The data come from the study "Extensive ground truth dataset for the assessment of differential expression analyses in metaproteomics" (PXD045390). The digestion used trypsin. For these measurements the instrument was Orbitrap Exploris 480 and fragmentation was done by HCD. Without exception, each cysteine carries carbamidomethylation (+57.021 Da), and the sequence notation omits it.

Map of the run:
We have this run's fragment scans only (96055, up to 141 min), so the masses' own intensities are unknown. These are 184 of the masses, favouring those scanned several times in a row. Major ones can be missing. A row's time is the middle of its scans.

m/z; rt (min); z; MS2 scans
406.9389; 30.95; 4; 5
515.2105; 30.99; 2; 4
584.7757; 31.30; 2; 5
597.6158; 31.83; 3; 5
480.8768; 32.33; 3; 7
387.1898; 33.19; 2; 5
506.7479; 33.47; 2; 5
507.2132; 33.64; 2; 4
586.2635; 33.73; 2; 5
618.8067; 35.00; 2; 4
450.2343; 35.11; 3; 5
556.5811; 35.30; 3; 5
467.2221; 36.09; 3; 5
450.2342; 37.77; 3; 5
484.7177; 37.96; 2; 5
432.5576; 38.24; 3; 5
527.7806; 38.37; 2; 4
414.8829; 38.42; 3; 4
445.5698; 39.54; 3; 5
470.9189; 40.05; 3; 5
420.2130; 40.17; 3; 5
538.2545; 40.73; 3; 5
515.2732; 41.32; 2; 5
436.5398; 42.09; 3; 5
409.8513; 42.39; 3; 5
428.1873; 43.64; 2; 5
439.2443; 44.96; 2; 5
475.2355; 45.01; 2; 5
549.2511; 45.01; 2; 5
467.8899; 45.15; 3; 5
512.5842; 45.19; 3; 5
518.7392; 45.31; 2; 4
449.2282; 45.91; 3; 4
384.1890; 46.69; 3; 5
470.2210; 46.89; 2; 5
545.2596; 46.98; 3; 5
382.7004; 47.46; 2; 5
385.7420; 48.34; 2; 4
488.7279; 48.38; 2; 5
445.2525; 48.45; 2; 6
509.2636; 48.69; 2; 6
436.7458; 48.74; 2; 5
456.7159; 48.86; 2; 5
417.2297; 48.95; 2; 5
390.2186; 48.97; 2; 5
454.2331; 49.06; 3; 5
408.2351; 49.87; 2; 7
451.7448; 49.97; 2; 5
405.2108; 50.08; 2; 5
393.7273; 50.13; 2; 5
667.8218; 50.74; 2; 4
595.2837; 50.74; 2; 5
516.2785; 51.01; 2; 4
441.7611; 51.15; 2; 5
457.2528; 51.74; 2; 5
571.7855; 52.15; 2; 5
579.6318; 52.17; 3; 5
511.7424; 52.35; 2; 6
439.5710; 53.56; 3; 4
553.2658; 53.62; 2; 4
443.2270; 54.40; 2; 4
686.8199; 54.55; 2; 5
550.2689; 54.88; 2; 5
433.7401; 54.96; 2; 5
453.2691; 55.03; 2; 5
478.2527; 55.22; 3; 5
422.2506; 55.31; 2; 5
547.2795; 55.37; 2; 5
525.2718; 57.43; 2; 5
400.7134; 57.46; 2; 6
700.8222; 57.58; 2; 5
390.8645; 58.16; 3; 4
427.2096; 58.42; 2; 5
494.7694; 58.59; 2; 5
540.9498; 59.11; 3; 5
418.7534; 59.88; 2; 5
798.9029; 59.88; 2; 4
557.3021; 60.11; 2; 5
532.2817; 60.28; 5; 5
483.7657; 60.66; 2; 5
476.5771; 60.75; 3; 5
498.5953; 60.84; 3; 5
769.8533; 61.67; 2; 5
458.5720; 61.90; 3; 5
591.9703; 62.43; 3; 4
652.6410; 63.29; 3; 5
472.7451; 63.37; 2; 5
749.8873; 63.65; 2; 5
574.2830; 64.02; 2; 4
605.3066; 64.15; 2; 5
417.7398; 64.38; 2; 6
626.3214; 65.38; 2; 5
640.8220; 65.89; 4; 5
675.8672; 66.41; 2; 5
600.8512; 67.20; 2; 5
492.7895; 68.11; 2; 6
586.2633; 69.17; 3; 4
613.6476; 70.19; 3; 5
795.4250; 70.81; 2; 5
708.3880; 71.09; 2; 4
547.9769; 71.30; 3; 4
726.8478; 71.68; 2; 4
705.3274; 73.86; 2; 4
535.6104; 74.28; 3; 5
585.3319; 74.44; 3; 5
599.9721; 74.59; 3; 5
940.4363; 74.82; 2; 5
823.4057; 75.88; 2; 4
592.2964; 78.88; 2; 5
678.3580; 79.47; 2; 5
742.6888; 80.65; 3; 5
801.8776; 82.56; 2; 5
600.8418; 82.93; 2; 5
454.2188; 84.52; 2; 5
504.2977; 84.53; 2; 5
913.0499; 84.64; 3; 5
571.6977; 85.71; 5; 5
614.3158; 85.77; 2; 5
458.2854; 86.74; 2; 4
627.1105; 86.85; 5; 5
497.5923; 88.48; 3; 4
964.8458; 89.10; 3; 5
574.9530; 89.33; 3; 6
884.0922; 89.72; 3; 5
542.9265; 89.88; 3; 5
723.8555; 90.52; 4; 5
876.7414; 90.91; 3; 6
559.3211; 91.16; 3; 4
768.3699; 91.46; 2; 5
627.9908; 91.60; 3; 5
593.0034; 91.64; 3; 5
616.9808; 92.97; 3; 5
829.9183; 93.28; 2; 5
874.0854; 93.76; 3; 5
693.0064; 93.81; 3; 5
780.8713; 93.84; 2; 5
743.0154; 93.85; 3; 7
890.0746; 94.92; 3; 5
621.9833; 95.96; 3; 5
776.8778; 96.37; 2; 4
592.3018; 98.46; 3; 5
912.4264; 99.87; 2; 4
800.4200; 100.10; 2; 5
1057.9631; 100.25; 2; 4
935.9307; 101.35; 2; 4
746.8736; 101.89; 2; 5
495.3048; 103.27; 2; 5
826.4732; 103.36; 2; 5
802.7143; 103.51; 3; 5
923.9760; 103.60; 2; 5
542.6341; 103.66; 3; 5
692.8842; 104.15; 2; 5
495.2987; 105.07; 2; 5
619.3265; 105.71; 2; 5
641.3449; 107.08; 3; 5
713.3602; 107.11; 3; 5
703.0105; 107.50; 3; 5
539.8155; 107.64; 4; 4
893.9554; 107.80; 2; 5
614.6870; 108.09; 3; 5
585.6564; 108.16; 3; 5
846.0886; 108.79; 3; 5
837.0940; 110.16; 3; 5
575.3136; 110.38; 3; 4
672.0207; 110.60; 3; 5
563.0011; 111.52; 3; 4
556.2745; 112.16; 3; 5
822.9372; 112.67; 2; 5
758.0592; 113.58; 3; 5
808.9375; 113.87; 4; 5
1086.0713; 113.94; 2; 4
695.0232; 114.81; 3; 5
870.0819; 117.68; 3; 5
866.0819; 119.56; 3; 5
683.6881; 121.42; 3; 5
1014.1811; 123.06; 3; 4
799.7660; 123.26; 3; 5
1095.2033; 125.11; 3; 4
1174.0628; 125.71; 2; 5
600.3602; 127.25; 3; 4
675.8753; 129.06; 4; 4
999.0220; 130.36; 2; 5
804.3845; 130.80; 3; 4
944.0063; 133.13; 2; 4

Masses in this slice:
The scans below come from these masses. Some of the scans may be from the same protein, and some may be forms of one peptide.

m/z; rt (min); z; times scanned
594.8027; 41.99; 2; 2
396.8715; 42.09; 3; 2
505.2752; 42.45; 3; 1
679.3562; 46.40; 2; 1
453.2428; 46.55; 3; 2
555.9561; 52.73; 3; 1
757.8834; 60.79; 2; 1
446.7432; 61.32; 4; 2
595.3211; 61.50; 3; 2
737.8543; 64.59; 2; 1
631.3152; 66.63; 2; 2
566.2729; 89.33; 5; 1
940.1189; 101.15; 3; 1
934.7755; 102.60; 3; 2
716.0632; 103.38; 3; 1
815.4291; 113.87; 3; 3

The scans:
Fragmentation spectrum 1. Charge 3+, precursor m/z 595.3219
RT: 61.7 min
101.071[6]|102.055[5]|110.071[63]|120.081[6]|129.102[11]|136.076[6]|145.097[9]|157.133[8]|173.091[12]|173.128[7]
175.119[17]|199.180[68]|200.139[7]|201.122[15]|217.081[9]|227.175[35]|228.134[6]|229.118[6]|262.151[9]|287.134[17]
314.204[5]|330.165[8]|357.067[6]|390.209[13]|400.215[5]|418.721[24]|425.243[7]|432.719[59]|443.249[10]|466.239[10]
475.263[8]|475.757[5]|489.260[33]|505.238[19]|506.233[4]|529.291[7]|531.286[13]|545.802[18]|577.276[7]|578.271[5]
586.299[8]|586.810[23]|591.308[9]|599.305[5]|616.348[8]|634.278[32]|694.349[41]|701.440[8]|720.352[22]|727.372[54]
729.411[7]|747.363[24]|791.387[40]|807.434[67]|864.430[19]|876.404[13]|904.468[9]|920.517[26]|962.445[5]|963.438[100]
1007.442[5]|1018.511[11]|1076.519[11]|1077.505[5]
Proposed sequence: LREEAQHLLVEYQR
Estimated confidence: 99%
Not ruled out: none found
Labelled peaks:
101.071: imm Q
102.055: imm E
110.071: imm H
136.076: imm Y
175.119: y1
432.719: b7++
466.239: y3
489.260: b8++
529.291: y8++
545.802: b9++
577.276: y4-H2O
694.349: y5
727.372: b6
807.434: y6
864.430: b7
920.517: y7
Looks chimeric with: TANLAETLDSR (2+, m/z 595.81): b2 173.091, y2 262.151, b3 287.134, b4 400.215, y5 591.308, y6 720.352, y7 791.387, y8 904.468, y9 1018.511

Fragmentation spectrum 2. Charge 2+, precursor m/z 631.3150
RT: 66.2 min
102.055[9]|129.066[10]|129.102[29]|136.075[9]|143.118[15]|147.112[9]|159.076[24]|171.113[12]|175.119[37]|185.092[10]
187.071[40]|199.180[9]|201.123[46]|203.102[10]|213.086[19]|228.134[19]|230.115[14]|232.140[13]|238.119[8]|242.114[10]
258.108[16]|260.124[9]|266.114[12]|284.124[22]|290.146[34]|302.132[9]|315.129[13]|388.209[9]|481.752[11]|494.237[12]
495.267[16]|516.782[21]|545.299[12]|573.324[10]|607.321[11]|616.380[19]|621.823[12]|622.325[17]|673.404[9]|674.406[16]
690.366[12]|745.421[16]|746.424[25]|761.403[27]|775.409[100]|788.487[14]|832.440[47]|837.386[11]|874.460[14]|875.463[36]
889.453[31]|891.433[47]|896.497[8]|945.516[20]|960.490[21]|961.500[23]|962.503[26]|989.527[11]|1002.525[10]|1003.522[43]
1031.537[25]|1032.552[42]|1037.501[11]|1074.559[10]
Proposed sequence: ETAANPALFDGR
Estimated confidence: 99%
Not ruled out: none found
Labelled peaks:
102.055: a1
175.119: y1
203.102: a2
213.086: b2-H2O
232.140: y2
284.124: b3-H2O
302.132: b3
388.209: y7++
494.237: y4
607.321: y5
775.409: y7
889.453: y8
960.490: y9
961.500: y9 iso1
962.503: y9 iso2
1031.537: y10
Looks chimeric with: DAAGAEEGGLLTR (2+, m/z 630.31): b2 187.071, b3 258.108, b4 315.129, y6 616.380, y7 745.421, y8 874.460, y10 1002.525

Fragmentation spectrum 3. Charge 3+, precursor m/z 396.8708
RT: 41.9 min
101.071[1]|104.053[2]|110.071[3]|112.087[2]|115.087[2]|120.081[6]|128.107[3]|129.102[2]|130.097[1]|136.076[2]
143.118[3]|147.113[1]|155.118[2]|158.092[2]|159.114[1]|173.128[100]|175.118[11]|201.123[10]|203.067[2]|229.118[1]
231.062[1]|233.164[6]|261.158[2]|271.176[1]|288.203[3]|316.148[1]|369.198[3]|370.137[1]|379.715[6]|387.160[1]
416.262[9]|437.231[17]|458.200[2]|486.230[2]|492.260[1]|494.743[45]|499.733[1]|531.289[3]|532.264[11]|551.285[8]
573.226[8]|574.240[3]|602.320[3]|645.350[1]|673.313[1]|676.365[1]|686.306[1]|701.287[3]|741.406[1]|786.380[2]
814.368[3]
Proposed sequence: SLDDRADQIR
Estimated confidence: 99%
Not ruled out: none found
Labelled peaks:
101.071: imm Q
112.087: imm R-NH3
158.092: y1-NH3
173.128: a2
175.118: y1
201.123: b2
203.067: int. DD-CO
229.118: int. LD
231.062: int. DD
271.176: y2-NH3
288.203: y2
316.148: b3
379.715: y6++
387.160: int. DDR
416.262: y3
437.231: y7++
458.200: int. DDRA
486.230: y8-NH3++
494.743: y8++
531.289: y4
551.285: y9++
602.320: y5
741.406: y6-NH3

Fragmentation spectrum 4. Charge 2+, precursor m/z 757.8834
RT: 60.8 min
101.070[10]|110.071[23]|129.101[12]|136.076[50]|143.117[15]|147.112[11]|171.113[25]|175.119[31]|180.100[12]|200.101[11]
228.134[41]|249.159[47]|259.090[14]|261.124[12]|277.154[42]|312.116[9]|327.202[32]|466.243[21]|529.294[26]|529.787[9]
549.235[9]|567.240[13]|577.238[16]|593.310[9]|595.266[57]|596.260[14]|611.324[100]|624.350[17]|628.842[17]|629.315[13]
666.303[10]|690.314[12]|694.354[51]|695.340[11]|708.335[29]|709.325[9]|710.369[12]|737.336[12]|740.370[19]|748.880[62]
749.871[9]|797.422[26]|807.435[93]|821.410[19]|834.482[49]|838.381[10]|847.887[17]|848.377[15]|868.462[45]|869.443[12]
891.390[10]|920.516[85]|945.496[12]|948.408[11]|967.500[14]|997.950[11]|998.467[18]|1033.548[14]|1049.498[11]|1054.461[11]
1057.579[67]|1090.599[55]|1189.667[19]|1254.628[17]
Relative to scan 1, this peptide measures about 269.19 Da lighter. Shared peaks include that scan's y1, y3, y5, y6, y7 and y8++.
Proposed sequence: EEAQHLLVEYQR
Estimated confidence: 99%
Not ruled out: none found
Labelled peaks:
101.070: imm Q
110.071: imm H
136.076: imm Y
175.119: y1
259.090: b2
312.116: b3-H2O
466.243: y3
529.294: y8++
577.238: b5-H2O
628.842: y10++
690.314: b6-H2O
694.354: y5
708.335: b6
748.880: prec-H2O++
807.435: y6
821.410: b7
920.516: y7
1057.579: y8
Looks chimeric with: LNVVGAQPLPHGSVK (2+, m/z 758.43): y1 147.112, b2 228.134, b3 327.202, y6 624.350, y8 834.482, y11 1090.599, y12 1189.667

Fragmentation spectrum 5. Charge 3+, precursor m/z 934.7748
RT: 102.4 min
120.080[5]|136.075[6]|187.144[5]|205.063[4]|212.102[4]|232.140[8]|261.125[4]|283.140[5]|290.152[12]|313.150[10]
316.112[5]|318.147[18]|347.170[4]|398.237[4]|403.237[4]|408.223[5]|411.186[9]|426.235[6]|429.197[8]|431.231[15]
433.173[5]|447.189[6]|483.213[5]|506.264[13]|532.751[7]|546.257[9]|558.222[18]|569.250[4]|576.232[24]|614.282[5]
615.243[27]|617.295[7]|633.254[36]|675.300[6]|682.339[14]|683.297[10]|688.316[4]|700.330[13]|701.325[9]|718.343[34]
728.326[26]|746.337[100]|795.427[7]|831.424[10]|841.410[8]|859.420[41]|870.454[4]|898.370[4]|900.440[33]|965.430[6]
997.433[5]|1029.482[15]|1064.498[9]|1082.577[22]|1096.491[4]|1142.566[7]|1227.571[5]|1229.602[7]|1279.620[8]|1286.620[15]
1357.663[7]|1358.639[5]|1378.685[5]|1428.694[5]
Proposed sequence: MGAHTANPGQVYFAAGSLEPEDIVDGR
Estimated confidence: 99%
Not ruled out: none found
Labelled peaks:
120.080: imm F
136.075: imm Y
232.140: y2
283.140: int. ANP
290.152: int. FAA
347.170: y3
483.213: b10++
532.751: b11++
569.250: b6
614.282: b12++
683.297: b7
900.440: y8
965.430: b10
1029.482: y9
1064.498: b11
1142.566: y10
1227.571: b12
1229.602: y11
1286.620: y12
1357.663: y13
1428.694: y14

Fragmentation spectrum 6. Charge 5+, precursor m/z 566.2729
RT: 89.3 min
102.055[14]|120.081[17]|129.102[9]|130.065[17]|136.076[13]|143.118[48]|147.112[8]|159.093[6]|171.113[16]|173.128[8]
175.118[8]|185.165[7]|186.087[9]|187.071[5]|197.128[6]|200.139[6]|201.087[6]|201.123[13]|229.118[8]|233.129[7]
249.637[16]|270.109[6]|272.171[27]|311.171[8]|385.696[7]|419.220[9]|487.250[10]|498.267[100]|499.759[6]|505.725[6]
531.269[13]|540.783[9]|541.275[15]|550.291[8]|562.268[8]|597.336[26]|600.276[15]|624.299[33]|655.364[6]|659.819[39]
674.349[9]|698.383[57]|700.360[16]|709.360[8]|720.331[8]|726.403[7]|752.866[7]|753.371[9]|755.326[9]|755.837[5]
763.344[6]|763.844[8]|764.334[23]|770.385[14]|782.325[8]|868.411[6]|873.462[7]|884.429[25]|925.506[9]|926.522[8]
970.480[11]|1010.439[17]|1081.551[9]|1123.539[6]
Proposed sequence: EVHEETGLDLAESVAGEGMFATHNKR
Estimated confidence: 99%
Not ruled out: none found
Labelled peaks:
102.055: a1
120.081: imm F
175.118: y1
201.123: a2
229.118: b2
505.725: b9++
531.269: y9++
562.268: b10++
624.299: y11++
655.364: y5
659.819: y12++
709.360: y13++
726.403: y6
752.866: y14++
753.371: y14++ iso1
782.325: b7
873.462: y7
1010.439: b9
1123.539: b10
Looks chimeric with: M[Oxidation]PLNQVANITVPEPR (3+, m/z 565.63): y2 272.171, y4 498.267, y5 597.336, b5 600.276, y6 698.383, b7 770.385, b8 884.429, y8 925.506

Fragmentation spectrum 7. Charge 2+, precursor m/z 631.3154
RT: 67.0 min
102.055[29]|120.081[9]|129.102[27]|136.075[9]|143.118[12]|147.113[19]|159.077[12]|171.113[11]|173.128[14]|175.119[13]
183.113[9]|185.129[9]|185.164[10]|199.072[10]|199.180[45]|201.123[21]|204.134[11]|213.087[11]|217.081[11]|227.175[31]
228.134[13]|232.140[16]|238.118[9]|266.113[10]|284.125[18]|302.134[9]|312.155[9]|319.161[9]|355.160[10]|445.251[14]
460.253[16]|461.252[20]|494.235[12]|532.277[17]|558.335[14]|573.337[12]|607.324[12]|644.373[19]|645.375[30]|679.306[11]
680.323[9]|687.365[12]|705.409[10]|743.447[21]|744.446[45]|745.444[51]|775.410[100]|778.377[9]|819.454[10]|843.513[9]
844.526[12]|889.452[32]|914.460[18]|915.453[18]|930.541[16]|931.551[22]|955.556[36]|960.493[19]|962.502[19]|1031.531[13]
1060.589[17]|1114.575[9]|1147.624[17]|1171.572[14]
The same precursor as scan 2. Shared peaks include scan 2's y1, y2, y4, y5, y7, y8, y9 and y10.
Proposed sequence: ETAANPALFDGR
Estimated confidence: 99%
Not ruled out: none found
Labelled peaks:
102.055: a1
120.081: imm F
175.119: y1
213.087: b2-H2O
232.140: y2
284.125: b3-H2O
302.134: b3
355.160: b4-H2O
494.235: y4
607.324: y5
775.410: y7
889.452: y8
915.453: b9
960.493: y9
1031.531: y10
1114.575: y11-H2O

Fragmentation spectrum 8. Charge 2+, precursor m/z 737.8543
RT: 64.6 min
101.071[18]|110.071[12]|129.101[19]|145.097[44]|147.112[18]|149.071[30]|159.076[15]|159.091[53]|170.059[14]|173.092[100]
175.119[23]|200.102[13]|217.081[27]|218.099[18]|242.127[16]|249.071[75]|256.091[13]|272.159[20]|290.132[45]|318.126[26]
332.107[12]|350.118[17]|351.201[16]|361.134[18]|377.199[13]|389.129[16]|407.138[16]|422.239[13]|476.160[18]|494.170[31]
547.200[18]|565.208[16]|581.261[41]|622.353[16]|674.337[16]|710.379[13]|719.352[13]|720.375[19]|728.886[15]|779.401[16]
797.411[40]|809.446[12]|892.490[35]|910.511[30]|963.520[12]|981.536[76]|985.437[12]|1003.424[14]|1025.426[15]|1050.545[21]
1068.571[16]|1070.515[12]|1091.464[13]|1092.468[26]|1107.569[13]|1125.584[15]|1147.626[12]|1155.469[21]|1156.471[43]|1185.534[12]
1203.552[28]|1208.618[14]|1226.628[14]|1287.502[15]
Proposed sequence: TAVSLSHTIASGTDD
Estimated confidence: 99%
Not ruled out: none found
Labelled peaks:
110.071: imm H
145.097: a2
159.076: int. AS
173.092: b2
217.081: int. TD
249.071: y2
272.159: b3
332.107: y3-H2O
350.118: y3
361.134: int. SGTD
389.129: y4-H2O
407.138: y4
476.160: y5-H2O
494.170: y5
547.200: y6-H2O
565.208: y6
779.401: b8-H2O
797.411: b8
892.490: b9-H2O
910.511: b9
963.520: b10-H2O
981.536: b10
1003.424: y10
1050.545: b11-H2O
1068.571: b11
1107.569: b12-H2O
1125.584: b12
1185.534: y12-H2O
1203.552: y12
1208.618: b13-H2O
1226.628: b13

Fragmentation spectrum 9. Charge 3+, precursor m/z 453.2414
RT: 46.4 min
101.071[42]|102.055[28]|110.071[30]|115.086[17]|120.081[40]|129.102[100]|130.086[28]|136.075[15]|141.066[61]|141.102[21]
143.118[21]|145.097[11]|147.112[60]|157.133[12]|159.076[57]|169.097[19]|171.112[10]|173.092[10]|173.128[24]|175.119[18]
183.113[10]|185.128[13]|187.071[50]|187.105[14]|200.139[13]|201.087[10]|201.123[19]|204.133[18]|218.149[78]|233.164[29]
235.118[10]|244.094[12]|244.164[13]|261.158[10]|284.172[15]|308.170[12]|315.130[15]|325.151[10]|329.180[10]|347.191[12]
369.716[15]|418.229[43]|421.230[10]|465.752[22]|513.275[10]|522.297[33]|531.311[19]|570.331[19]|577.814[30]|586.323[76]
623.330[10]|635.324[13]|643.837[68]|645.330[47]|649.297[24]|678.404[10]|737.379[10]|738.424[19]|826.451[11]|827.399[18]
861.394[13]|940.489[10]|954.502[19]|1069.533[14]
Proposed sequence: ADQIRNELAEAK
Estimated confidence: 99%
Not ruled out: none found
Labelled peaks:
101.071: imm Q
102.055: imm E
129.102: y1-H2O
130.086: y1-NH3
147.112: y1
157.133: int. LA-CO
159.076: a2
173.092: int. AE-CO
185.128: int. LA
187.071: b2
200.139: y2-H2O
201.087: int. AE
201.123: y2-NH3
218.149: y2
244.094: int. DQ
315.130: b3
329.180: y3-H2O
347.191: y3
418.229: y4
465.752: y8++
513.275: int. DQIR
522.297: y9++
531.311: y5
577.814: y10-NH3++
586.323: y10++
635.324: y11-NH3++
643.837: y11++
827.399: b7
940.489: b8

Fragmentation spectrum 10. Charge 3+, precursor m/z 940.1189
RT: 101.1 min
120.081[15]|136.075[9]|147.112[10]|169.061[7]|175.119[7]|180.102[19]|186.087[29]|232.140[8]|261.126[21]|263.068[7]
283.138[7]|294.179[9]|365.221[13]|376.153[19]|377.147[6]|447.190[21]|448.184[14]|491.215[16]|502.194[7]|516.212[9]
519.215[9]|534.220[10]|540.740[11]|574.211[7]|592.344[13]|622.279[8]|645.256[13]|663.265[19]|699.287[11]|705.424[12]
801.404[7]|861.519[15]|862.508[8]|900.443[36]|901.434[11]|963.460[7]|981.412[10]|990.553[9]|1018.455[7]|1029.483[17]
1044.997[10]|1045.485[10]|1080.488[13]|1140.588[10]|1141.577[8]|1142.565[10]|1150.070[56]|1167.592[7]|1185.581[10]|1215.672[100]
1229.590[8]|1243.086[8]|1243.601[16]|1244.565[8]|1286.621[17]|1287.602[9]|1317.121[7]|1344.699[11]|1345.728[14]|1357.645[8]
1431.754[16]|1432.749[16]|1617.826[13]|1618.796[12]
Against scan 5, this peptide measures about 16.03 Da heavier. Shared peaks include that scan's y2, y8, y9, y10, y11, y12 and y13.
Proposed sequence: M[Oxidation]GAHTANPGQVYFAAGSLEPEDIVDGR
Estimated confidence: 90%
Not ruled out: none found
Labelled peaks:
120.081: imm F
136.075: imm Y
175.119: y1
232.140: y2
283.138: int. ANP
491.215: b10++
540.740: b11++
622.279: b12++
699.287: b7
900.443: y8
981.412: b10
1029.483: y9
1080.488: b11
1142.565: y10
1229.590: y11
1286.621: y12
1357.645: y13
Looks chimeric with: LM[Oxidation]DASEPQEGVINIAFK (2+, m/z 939.46): y1 147.112, b2 261.126, y2 294.179, b3 376.153, b4 447.190, b5 534.220, y5 592.344, b6 663.265, y6 705.424, y8 861.519, y11 1215.672, y13 1431.754

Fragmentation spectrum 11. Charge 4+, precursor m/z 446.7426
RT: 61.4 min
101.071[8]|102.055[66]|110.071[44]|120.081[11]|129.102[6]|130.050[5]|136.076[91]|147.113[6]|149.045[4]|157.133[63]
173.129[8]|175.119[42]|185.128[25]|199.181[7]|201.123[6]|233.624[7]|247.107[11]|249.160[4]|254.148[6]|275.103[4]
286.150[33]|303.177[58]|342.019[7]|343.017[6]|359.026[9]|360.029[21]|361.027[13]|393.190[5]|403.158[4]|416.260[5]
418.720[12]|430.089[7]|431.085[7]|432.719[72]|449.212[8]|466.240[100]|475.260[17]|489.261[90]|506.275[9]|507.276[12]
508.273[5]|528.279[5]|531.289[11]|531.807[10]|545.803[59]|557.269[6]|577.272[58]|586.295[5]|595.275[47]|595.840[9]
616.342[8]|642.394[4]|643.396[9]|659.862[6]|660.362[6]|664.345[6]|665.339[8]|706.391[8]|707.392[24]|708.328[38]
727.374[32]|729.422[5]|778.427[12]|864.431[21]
The same neutral mass as scan 1, in a different charge state and at about the same time. The peaks in common include that scan's b6, b7, b7++, b8++, b9++, y1 and y3.
Proposed sequence: LREEAQHLLVEYQR
Estimated confidence: 99%
Not ruled out: none found
Labelled peaks:
101.071: imm Q
102.055: imm E
110.071: imm H
136.076: imm Y
175.119: y1
233.624: y3++
286.150: y2-NH3
303.177: y2
432.719: b7++
449.212: y3-NH3
466.240: y3
489.261: b8++
528.279: b4
545.803: b9++
577.272: y4-H2O
659.862: b11++
660.362: b11++ iso1
727.374: b6
864.431: b7

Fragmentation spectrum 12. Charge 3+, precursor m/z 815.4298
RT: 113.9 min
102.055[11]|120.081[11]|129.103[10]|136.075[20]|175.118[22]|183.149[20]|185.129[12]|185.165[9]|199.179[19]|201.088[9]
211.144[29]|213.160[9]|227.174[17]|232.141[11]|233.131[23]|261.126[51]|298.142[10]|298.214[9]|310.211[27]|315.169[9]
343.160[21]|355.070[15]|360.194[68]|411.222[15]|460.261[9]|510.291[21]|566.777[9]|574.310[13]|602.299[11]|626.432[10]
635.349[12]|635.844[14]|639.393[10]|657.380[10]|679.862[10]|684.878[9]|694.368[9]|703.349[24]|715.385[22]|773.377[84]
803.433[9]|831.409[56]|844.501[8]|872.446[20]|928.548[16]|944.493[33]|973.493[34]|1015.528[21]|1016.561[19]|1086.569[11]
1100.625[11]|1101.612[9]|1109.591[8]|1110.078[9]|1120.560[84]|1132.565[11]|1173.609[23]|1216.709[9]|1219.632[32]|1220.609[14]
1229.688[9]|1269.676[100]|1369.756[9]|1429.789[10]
Proposed sequence: ILPGPHPFVAAEEAAIQENWVR
Estimated confidence: 99%
Not ruled out: none found
Labelled peaks:
102.055: imm E
120.081: imm F
175.118: y1
199.179: a2
227.174: b2
460.261: y3
574.310: y4
679.862: b13++
703.349: y5
715.385: b14++
831.409: y6
944.493: y7
1015.528: y8
1086.569: y9
1100.625: b11

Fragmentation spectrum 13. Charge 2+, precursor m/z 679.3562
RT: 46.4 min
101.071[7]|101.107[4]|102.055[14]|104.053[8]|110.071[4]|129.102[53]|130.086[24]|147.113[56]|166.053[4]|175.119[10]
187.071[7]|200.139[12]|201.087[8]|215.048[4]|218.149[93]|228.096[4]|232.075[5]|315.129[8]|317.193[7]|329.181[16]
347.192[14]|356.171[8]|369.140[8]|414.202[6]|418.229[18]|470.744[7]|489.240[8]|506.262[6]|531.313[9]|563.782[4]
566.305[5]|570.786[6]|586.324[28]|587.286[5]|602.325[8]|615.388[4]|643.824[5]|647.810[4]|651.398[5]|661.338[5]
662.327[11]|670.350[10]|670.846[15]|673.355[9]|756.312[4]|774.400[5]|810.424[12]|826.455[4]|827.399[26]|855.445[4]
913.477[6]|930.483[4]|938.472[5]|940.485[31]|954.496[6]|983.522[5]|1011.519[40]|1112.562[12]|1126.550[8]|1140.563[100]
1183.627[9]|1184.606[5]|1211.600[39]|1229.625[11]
The same neutral mass as scan 9, at another charge and at about the same time. The peaks in common include scan 9's b7, b8, y1, y2, y3, y4, y5 and y10++.
Proposed sequence: ADQIRNELAEAK
Estimated confidence: 99%
Not ruled out: none found
Labelled peaks:
101.071: imm Q
101.107: imm K
102.055: imm E
129.102: y1-H2O
130.086: y1-NH3
147.113: y1
187.071: b2
200.139: y2-H2O
201.087: int. AE
218.149: y2
315.129: b3
329.181: y3-H2O
347.192: y3
414.202: b7++
418.229: y4
470.744: b8++
506.262: b9++
531.313: y5
566.305: b5-H2O
570.786: b10++
586.324: y10++
670.350: prec-H2O++
670.846: prec-NH3++
774.400: y7
827.399: b7
913.477: y8-NH3
940.485: b8
983.522: a9
1011.519: b9
1112.562: a10
1140.563: b10
1211.600: b11

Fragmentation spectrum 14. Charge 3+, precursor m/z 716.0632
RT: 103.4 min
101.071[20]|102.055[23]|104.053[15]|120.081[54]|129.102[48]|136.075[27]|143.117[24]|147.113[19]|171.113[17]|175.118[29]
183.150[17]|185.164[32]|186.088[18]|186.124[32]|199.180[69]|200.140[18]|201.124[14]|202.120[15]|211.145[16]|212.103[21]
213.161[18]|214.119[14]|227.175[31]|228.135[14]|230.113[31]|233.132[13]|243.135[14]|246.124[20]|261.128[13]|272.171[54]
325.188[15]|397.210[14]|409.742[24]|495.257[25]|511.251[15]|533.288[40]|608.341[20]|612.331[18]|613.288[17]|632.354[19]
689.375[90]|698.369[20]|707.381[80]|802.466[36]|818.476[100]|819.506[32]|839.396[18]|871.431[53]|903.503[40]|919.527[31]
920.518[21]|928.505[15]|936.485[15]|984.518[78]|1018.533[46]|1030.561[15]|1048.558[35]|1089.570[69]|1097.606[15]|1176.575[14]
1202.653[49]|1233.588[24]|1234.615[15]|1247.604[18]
Proposed sequence: unidentified
Seems to contain ions of: GLMAKPSGEIIETPIISNFK (3+, m/z 715.72): y1 147.113, b2 171.113, y4 495.257, y5 608.341, y7 818.476, b9 871.431, y8 919.527, b10 984.518, b11 1097.606

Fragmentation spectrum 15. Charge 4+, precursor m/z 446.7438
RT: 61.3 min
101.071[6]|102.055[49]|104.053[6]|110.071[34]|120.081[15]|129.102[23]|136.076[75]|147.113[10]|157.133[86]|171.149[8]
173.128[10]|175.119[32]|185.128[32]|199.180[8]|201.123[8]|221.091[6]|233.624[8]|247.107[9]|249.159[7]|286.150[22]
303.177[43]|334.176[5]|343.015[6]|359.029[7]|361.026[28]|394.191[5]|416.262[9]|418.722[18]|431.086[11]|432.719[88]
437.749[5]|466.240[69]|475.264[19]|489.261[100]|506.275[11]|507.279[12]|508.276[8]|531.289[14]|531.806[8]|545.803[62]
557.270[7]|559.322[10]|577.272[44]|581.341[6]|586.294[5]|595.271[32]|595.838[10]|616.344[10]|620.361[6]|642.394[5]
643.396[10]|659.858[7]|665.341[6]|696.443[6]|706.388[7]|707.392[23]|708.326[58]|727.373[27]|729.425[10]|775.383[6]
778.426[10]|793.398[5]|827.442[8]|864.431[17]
The same neutral mass as scan 1, in a different charge state and at about the same time. Shared peaks include scan 1's b6, b7, b7++, b8++, b9++, y1 and y3.
Proposed sequence: LREEAQHLLVEYQR
Estimated confidence: 99%
Not ruled out: none found
Labelled peaks:
101.071: imm Q
102.055: imm E
110.071: imm H
136.076: imm Y
175.119: y1
233.624: y3++
286.150: y2-NH3
303.177: y2
432.719: b7++
466.240: y3
489.261: b8++
545.803: b9++
577.272: y4-H2O
659.858: b11++
727.373: b6
864.431: b7

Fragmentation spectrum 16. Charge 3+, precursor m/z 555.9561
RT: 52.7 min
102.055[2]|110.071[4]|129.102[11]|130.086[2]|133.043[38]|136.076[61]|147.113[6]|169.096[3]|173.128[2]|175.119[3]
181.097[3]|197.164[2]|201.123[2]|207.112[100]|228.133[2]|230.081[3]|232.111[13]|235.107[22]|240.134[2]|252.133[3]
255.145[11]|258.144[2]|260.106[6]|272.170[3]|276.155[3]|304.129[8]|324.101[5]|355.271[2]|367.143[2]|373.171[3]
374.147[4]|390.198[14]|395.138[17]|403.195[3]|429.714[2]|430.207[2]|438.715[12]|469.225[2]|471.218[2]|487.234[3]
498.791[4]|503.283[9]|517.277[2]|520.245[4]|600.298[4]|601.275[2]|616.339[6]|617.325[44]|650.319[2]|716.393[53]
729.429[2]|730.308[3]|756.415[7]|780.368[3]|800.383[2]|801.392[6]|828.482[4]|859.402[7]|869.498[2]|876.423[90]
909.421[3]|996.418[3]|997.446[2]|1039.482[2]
Proposed sequence: KEAEAEAAHIVAAAER
Estimated confidence: 90%
Not ruled out: none found
Labelled peaks:
102.055: imm E
110.071: imm H
175.119: y1
240.134: b2-H2O
258.144: b2
469.225: b9++
517.277: y5
616.339: y6
729.429: y7
800.383: b8
Looks chimeric with: AYCVNLNEK (2+, m/z 555.77): y1 147.113, b2 235.107, y2 276.155, y3 390.198, b3 395.138, y4 503.283, y5 617.325, y6 716.393, y7 876.423

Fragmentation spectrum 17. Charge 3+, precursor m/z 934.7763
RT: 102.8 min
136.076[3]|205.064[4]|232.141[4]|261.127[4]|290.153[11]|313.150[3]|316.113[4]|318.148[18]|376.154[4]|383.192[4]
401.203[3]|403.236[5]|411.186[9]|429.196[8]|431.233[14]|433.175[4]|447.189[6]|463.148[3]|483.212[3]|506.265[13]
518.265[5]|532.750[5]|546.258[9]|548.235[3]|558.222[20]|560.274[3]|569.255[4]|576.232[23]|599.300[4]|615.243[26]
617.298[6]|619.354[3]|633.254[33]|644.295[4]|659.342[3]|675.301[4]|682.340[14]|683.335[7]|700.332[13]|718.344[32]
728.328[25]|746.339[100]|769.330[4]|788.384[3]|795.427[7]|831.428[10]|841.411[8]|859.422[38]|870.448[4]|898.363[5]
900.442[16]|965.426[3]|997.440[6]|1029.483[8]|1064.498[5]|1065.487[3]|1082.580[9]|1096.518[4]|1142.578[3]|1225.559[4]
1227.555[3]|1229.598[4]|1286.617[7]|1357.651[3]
The same precursor as scan 5 and at about the same time. The peaks in common include that scan's b12, y2, y8, y9, y10, y11, y12 and y13.
Proposed sequence: MGAHTANPGQVYFAAGSLEPEDIVDGR
Estimated confidence: 90%
Not ruled out: none found
Labelled peaks:
136.076: imm Y
232.141: y2
483.212: b10++
532.750: b11++
569.255: b6
788.384: y15++
900.442: y8
965.426: b10
1029.483: y9
1064.498: b11
1142.578: y10
1227.555: b12
1229.598: y11
1286.617: y12
1357.651: y13

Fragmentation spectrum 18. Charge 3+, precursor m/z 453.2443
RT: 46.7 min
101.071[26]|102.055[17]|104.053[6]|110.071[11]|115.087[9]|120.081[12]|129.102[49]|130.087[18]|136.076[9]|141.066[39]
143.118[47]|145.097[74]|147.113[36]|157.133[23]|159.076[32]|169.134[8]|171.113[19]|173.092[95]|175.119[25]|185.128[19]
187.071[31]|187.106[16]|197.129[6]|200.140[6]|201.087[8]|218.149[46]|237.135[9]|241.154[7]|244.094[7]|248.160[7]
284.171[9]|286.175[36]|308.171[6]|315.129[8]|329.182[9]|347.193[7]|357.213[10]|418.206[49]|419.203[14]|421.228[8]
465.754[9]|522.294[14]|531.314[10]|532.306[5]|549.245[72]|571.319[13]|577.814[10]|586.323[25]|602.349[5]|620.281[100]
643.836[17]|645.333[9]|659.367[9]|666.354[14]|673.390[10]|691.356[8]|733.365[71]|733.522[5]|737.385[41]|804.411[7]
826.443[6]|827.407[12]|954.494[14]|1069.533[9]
The same precursor as scan 9 and at about the same time. Shared peaks include scan 9's y1, y2, y3, y5, y8++, y9++, y10++ and y11++.
Proposed sequence: ADQIRNELAEAK
Estimated confidence: 90%
Not ruled out: none found
Labelled peaks:
101.071: imm Q
102.055: imm E
129.102: y1-H2O
130.087: y1-NH3
147.113: y1
159.076: a2
187.071: b2
200.140: y2-H2O
218.149: y2
315.129: b3
329.182: y3-H2O
347.193: y3
465.754: y8++
522.294: y9++
531.314: y5
577.814: y10-NH3++
586.323: y10++
643.836: y11++
827.407: b7
Looks chimeric with: TALAMGADR (2+, m/z 453.23): b2 173.092, y1 175.119, b3 286.175, b4 357.213, y4 418.206, y5 549.245, y6 620.281, y7 733.365

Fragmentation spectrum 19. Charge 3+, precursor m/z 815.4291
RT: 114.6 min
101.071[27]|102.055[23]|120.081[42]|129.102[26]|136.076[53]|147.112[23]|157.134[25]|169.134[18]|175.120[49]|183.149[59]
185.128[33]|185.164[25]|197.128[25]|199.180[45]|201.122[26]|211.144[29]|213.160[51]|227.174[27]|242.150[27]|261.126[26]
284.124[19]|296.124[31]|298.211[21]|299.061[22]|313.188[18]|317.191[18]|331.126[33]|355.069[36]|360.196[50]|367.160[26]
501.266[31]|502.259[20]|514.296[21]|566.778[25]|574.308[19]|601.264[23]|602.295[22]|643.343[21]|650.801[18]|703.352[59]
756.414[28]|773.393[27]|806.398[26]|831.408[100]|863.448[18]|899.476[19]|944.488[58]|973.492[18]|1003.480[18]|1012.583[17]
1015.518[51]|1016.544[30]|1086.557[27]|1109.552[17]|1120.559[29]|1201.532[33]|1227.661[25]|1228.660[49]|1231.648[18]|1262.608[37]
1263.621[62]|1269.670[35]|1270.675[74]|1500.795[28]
Same precursor as scan 12. The peaks in common include scan 12's b2, y1, y4, y5, y6, y7, y8 and y9.
Proposed sequence: ILPGPHPFVAAEEAAIQENWVR
Estimated confidence: 90%
Not ruled out: none found
Labelled peaks:
101.071: imm Q
102.055: imm E
120.081: imm F
175.120: y1
199.180: a2
227.174: b2
242.150: int. VAA
313.188: int. AIQ
574.308: y4
703.352: y5
831.408: y6
944.488: y7
1015.518: y8
1086.557: y9
1109.552: y20++
1500.795: b15

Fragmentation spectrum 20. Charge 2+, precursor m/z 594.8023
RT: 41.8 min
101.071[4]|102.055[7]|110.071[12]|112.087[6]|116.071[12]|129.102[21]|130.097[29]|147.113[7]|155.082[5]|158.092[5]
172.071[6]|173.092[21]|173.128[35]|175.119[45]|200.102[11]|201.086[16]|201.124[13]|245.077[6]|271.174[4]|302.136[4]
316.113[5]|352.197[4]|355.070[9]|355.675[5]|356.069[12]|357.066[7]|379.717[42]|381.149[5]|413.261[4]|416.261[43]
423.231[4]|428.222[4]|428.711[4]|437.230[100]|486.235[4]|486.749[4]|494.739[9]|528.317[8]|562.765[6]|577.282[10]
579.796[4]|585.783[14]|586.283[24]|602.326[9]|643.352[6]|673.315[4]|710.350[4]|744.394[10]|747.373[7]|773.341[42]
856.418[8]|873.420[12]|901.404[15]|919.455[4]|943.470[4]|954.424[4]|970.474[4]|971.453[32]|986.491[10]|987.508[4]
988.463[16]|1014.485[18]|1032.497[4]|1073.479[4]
The same neutral mass as scan 3, in a different charge state and at about the same time. Shared peaks include scan 3's b2, y1, y3, y5, y6++, y7++ and y8++.
Proposed sequence: SLDDRADQIR
Estimated confidence: 99%
Not ruled out: none found
Labelled peaks:
101.071: imm Q
112.087: imm R-NH3
158.092: y1-NH3
173.128: a2
175.119: y1
201.124: b2
271.174: y2-NH3
379.717: y6++
416.261: y3
428.222: y7-H2O++
437.230: y7++
486.235: y8-NH3++
494.739: y8++
586.283: prec-NH3++
602.326: y5
773.341: b7
901.404: b8
970.474: y8-H2O
971.453: y8-NH3
986.491: a9
1014.485: b9

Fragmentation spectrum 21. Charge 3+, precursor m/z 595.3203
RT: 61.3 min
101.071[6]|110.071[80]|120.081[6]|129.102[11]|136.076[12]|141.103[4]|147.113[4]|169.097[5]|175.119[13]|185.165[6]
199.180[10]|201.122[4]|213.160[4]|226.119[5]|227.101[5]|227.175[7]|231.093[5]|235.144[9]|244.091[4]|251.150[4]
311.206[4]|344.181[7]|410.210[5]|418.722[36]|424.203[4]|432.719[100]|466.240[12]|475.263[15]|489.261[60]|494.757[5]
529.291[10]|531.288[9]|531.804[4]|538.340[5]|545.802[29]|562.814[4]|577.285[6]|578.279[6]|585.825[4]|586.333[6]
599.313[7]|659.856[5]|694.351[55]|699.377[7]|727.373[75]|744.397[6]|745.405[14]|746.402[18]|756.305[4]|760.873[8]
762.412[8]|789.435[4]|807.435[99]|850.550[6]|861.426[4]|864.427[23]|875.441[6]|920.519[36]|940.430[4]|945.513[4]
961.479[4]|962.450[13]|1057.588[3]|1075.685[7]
Same neutral mass as scan 11, at another charge and at about the same time. Recurring here: scan 11's b6, b7, b7++, b8++, b9++, b11++, y1 and y3.
Proposed sequence: LREEAQHLLVEYQR
Estimated confidence: 99%
Not ruled out: none found
Labelled peaks:
101.071: imm Q
110.071: imm H
136.076: imm Y
175.119: y1
185.165: int. LV-CO
199.180: int. LL-CO
213.160: int. LV
227.175: int. LL
251.150: int. HL
424.203: b7-NH3++
432.719: b7++
466.240: y3
489.261: b8++
529.291: y8++
545.802: b9++
586.333: b10-H2O++
599.313: b5
659.856: b11++
694.351: y5
699.377: a6
727.373: b6
807.435: y6
864.427: b7
920.519: y7
1057.588: y8

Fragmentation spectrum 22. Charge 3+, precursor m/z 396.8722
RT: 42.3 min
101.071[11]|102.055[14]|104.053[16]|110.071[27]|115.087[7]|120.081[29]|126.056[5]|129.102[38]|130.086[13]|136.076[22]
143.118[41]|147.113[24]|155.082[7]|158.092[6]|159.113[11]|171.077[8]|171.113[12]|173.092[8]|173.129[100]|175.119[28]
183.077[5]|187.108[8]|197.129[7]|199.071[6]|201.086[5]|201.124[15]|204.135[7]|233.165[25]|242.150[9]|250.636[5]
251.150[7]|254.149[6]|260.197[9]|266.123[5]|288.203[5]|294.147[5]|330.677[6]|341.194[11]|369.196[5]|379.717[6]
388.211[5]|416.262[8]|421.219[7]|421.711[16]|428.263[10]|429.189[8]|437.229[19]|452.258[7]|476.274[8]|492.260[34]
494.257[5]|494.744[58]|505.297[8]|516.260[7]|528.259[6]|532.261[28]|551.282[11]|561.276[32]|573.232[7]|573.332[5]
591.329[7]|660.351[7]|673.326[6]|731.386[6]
The same precursor as scan 3 and at about the same time. Recurring here: scan 3's b2, y1, y2, y3, y6++, y7++, y8++ and y9++.
Proposed sequence: SLDDRADQIR
Estimated confidence: 99%
Not ruled out: none found
Labelled peaks:
101.071: imm Q
158.092: y1-NH3
173.129: a2
175.119: y1
201.124: b2
288.203: y2
379.717: y6++
416.262: y3
437.229: y7++
494.744: y8++
551.282: y9++

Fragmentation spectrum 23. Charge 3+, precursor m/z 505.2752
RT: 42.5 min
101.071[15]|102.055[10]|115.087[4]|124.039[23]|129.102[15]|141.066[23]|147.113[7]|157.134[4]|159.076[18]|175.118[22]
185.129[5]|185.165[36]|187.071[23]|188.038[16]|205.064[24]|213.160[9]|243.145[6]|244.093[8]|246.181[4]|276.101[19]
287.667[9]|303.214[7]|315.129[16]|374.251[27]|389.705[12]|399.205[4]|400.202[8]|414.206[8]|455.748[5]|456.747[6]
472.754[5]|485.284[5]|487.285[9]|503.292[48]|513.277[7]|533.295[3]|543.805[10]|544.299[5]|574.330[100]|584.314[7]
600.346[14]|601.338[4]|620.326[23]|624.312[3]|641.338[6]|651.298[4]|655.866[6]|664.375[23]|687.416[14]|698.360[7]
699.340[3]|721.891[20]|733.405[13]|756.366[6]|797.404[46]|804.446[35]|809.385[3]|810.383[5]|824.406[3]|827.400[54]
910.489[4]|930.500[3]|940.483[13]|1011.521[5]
Compared with scan 18, the neutral mass is about 156.09 Da heavier. The peaks in common include that scan's b2, b3 and b7. Moved by the same mass, divided by the ion's charge: that scan's y1 to 303.214 (y2 here), y2 to 374.251 (y3 here), y3 to 503.292 (y4 here), y5 to 687.416 (y6 here), y8++ to 543.805 (y9++ here).
Proposed sequence: ADQIRNELAEAKR
Estimated confidence: 99%
Not ruled out: none found
Labelled peaks:
101.071: imm Q
102.055: imm E
157.134: int. LA-CO
159.076: a2
175.118: y1
185.129: int. LA
187.071: b2
243.145: y4-H2O++
244.093: int. DQ
287.667: y5++
303.214: y2
315.129: b3
374.251: y3
414.206: b7++
456.747: y8-H2O++
485.284: y4-H2O
503.292: y4
513.277: int. DQIR
543.805: y9++
574.330: y5
584.314: b5
600.346: y10++
655.866: y11-NH3++
664.375: y11++
687.416: y6
698.360: b6
721.891: y12++
809.385: b7-H2O
827.400: b7
930.500: y8
940.483: b8
1011.521: b9
Looks chimeric with: GM[Oxidation]ALSTGEVK (2+, m/z 504.76): y1 147.113, b2 205.064, y2 246.181, b3 276.101, y5 533.295, y6 620.326, y7 733.405, y8 804.446

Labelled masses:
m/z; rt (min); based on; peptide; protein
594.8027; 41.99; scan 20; SLDDRADQIR; atpF1
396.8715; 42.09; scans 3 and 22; SLDDRADQIR; atpF1
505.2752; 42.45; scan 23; ADQIRNELAEAKR; atpF1
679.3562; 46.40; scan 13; ADQIRNELAEAK; atpF1
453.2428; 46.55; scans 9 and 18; ADQIRNELAEAK; atpF1
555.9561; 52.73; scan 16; KEAEAEAAHIVAAAER; atpF1
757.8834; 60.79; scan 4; EEAQHLLVEYQR; atpF1
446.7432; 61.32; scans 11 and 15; LREEAQHLLVEYQR; atpF1
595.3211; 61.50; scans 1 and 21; LREEAQHLLVEYQR; atpF1
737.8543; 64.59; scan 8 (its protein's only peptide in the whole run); TAVSLSHTIASGTDD; exoR (rests on one peptide)
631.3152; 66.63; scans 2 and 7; ETAANPALFDGR; NUDIX hydrolase (Q1MEE9)
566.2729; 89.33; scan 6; EVHEETGLDLAESVAGEGMFATHNKR; NUDIX hydrolase (Q1MEE9)
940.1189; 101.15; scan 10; M[Oxidation]GAHTANPGQVYFAAGSLEPEDIVDGR; NUDIX hydrolase (Q1MEE9)
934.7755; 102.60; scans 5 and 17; MGAHTANPGQVYFAAGSLEPEDIVDGR; NUDIX hydrolase (Q1MEE9)
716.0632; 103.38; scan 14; unlabelled; -
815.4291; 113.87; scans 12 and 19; ILPGPHPFVAAEEAAIQENWVR; NUDIX hydrolase (Q1MEE9)

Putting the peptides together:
- Scans 1, 3, 4, 9, 11, 13, 15, 16, 18, 20, 21, 22 and 23: 6 peptides of ATP synthase subunit b 1 (atpF1, Q1MKS9, Rhizobium johnstonii). These scans cover residues 33-64 and 67-82 of its 162 residues.
- Scans 2, 5, 6, 7, 10, 12, 17 and 19: 4 peptides of NUDIX hydrolase (RL3190, Q1MEE9, Rhizobium johnstonii). These scans cover residues 37-70, 129-155 and 165-190 of its 257 residues.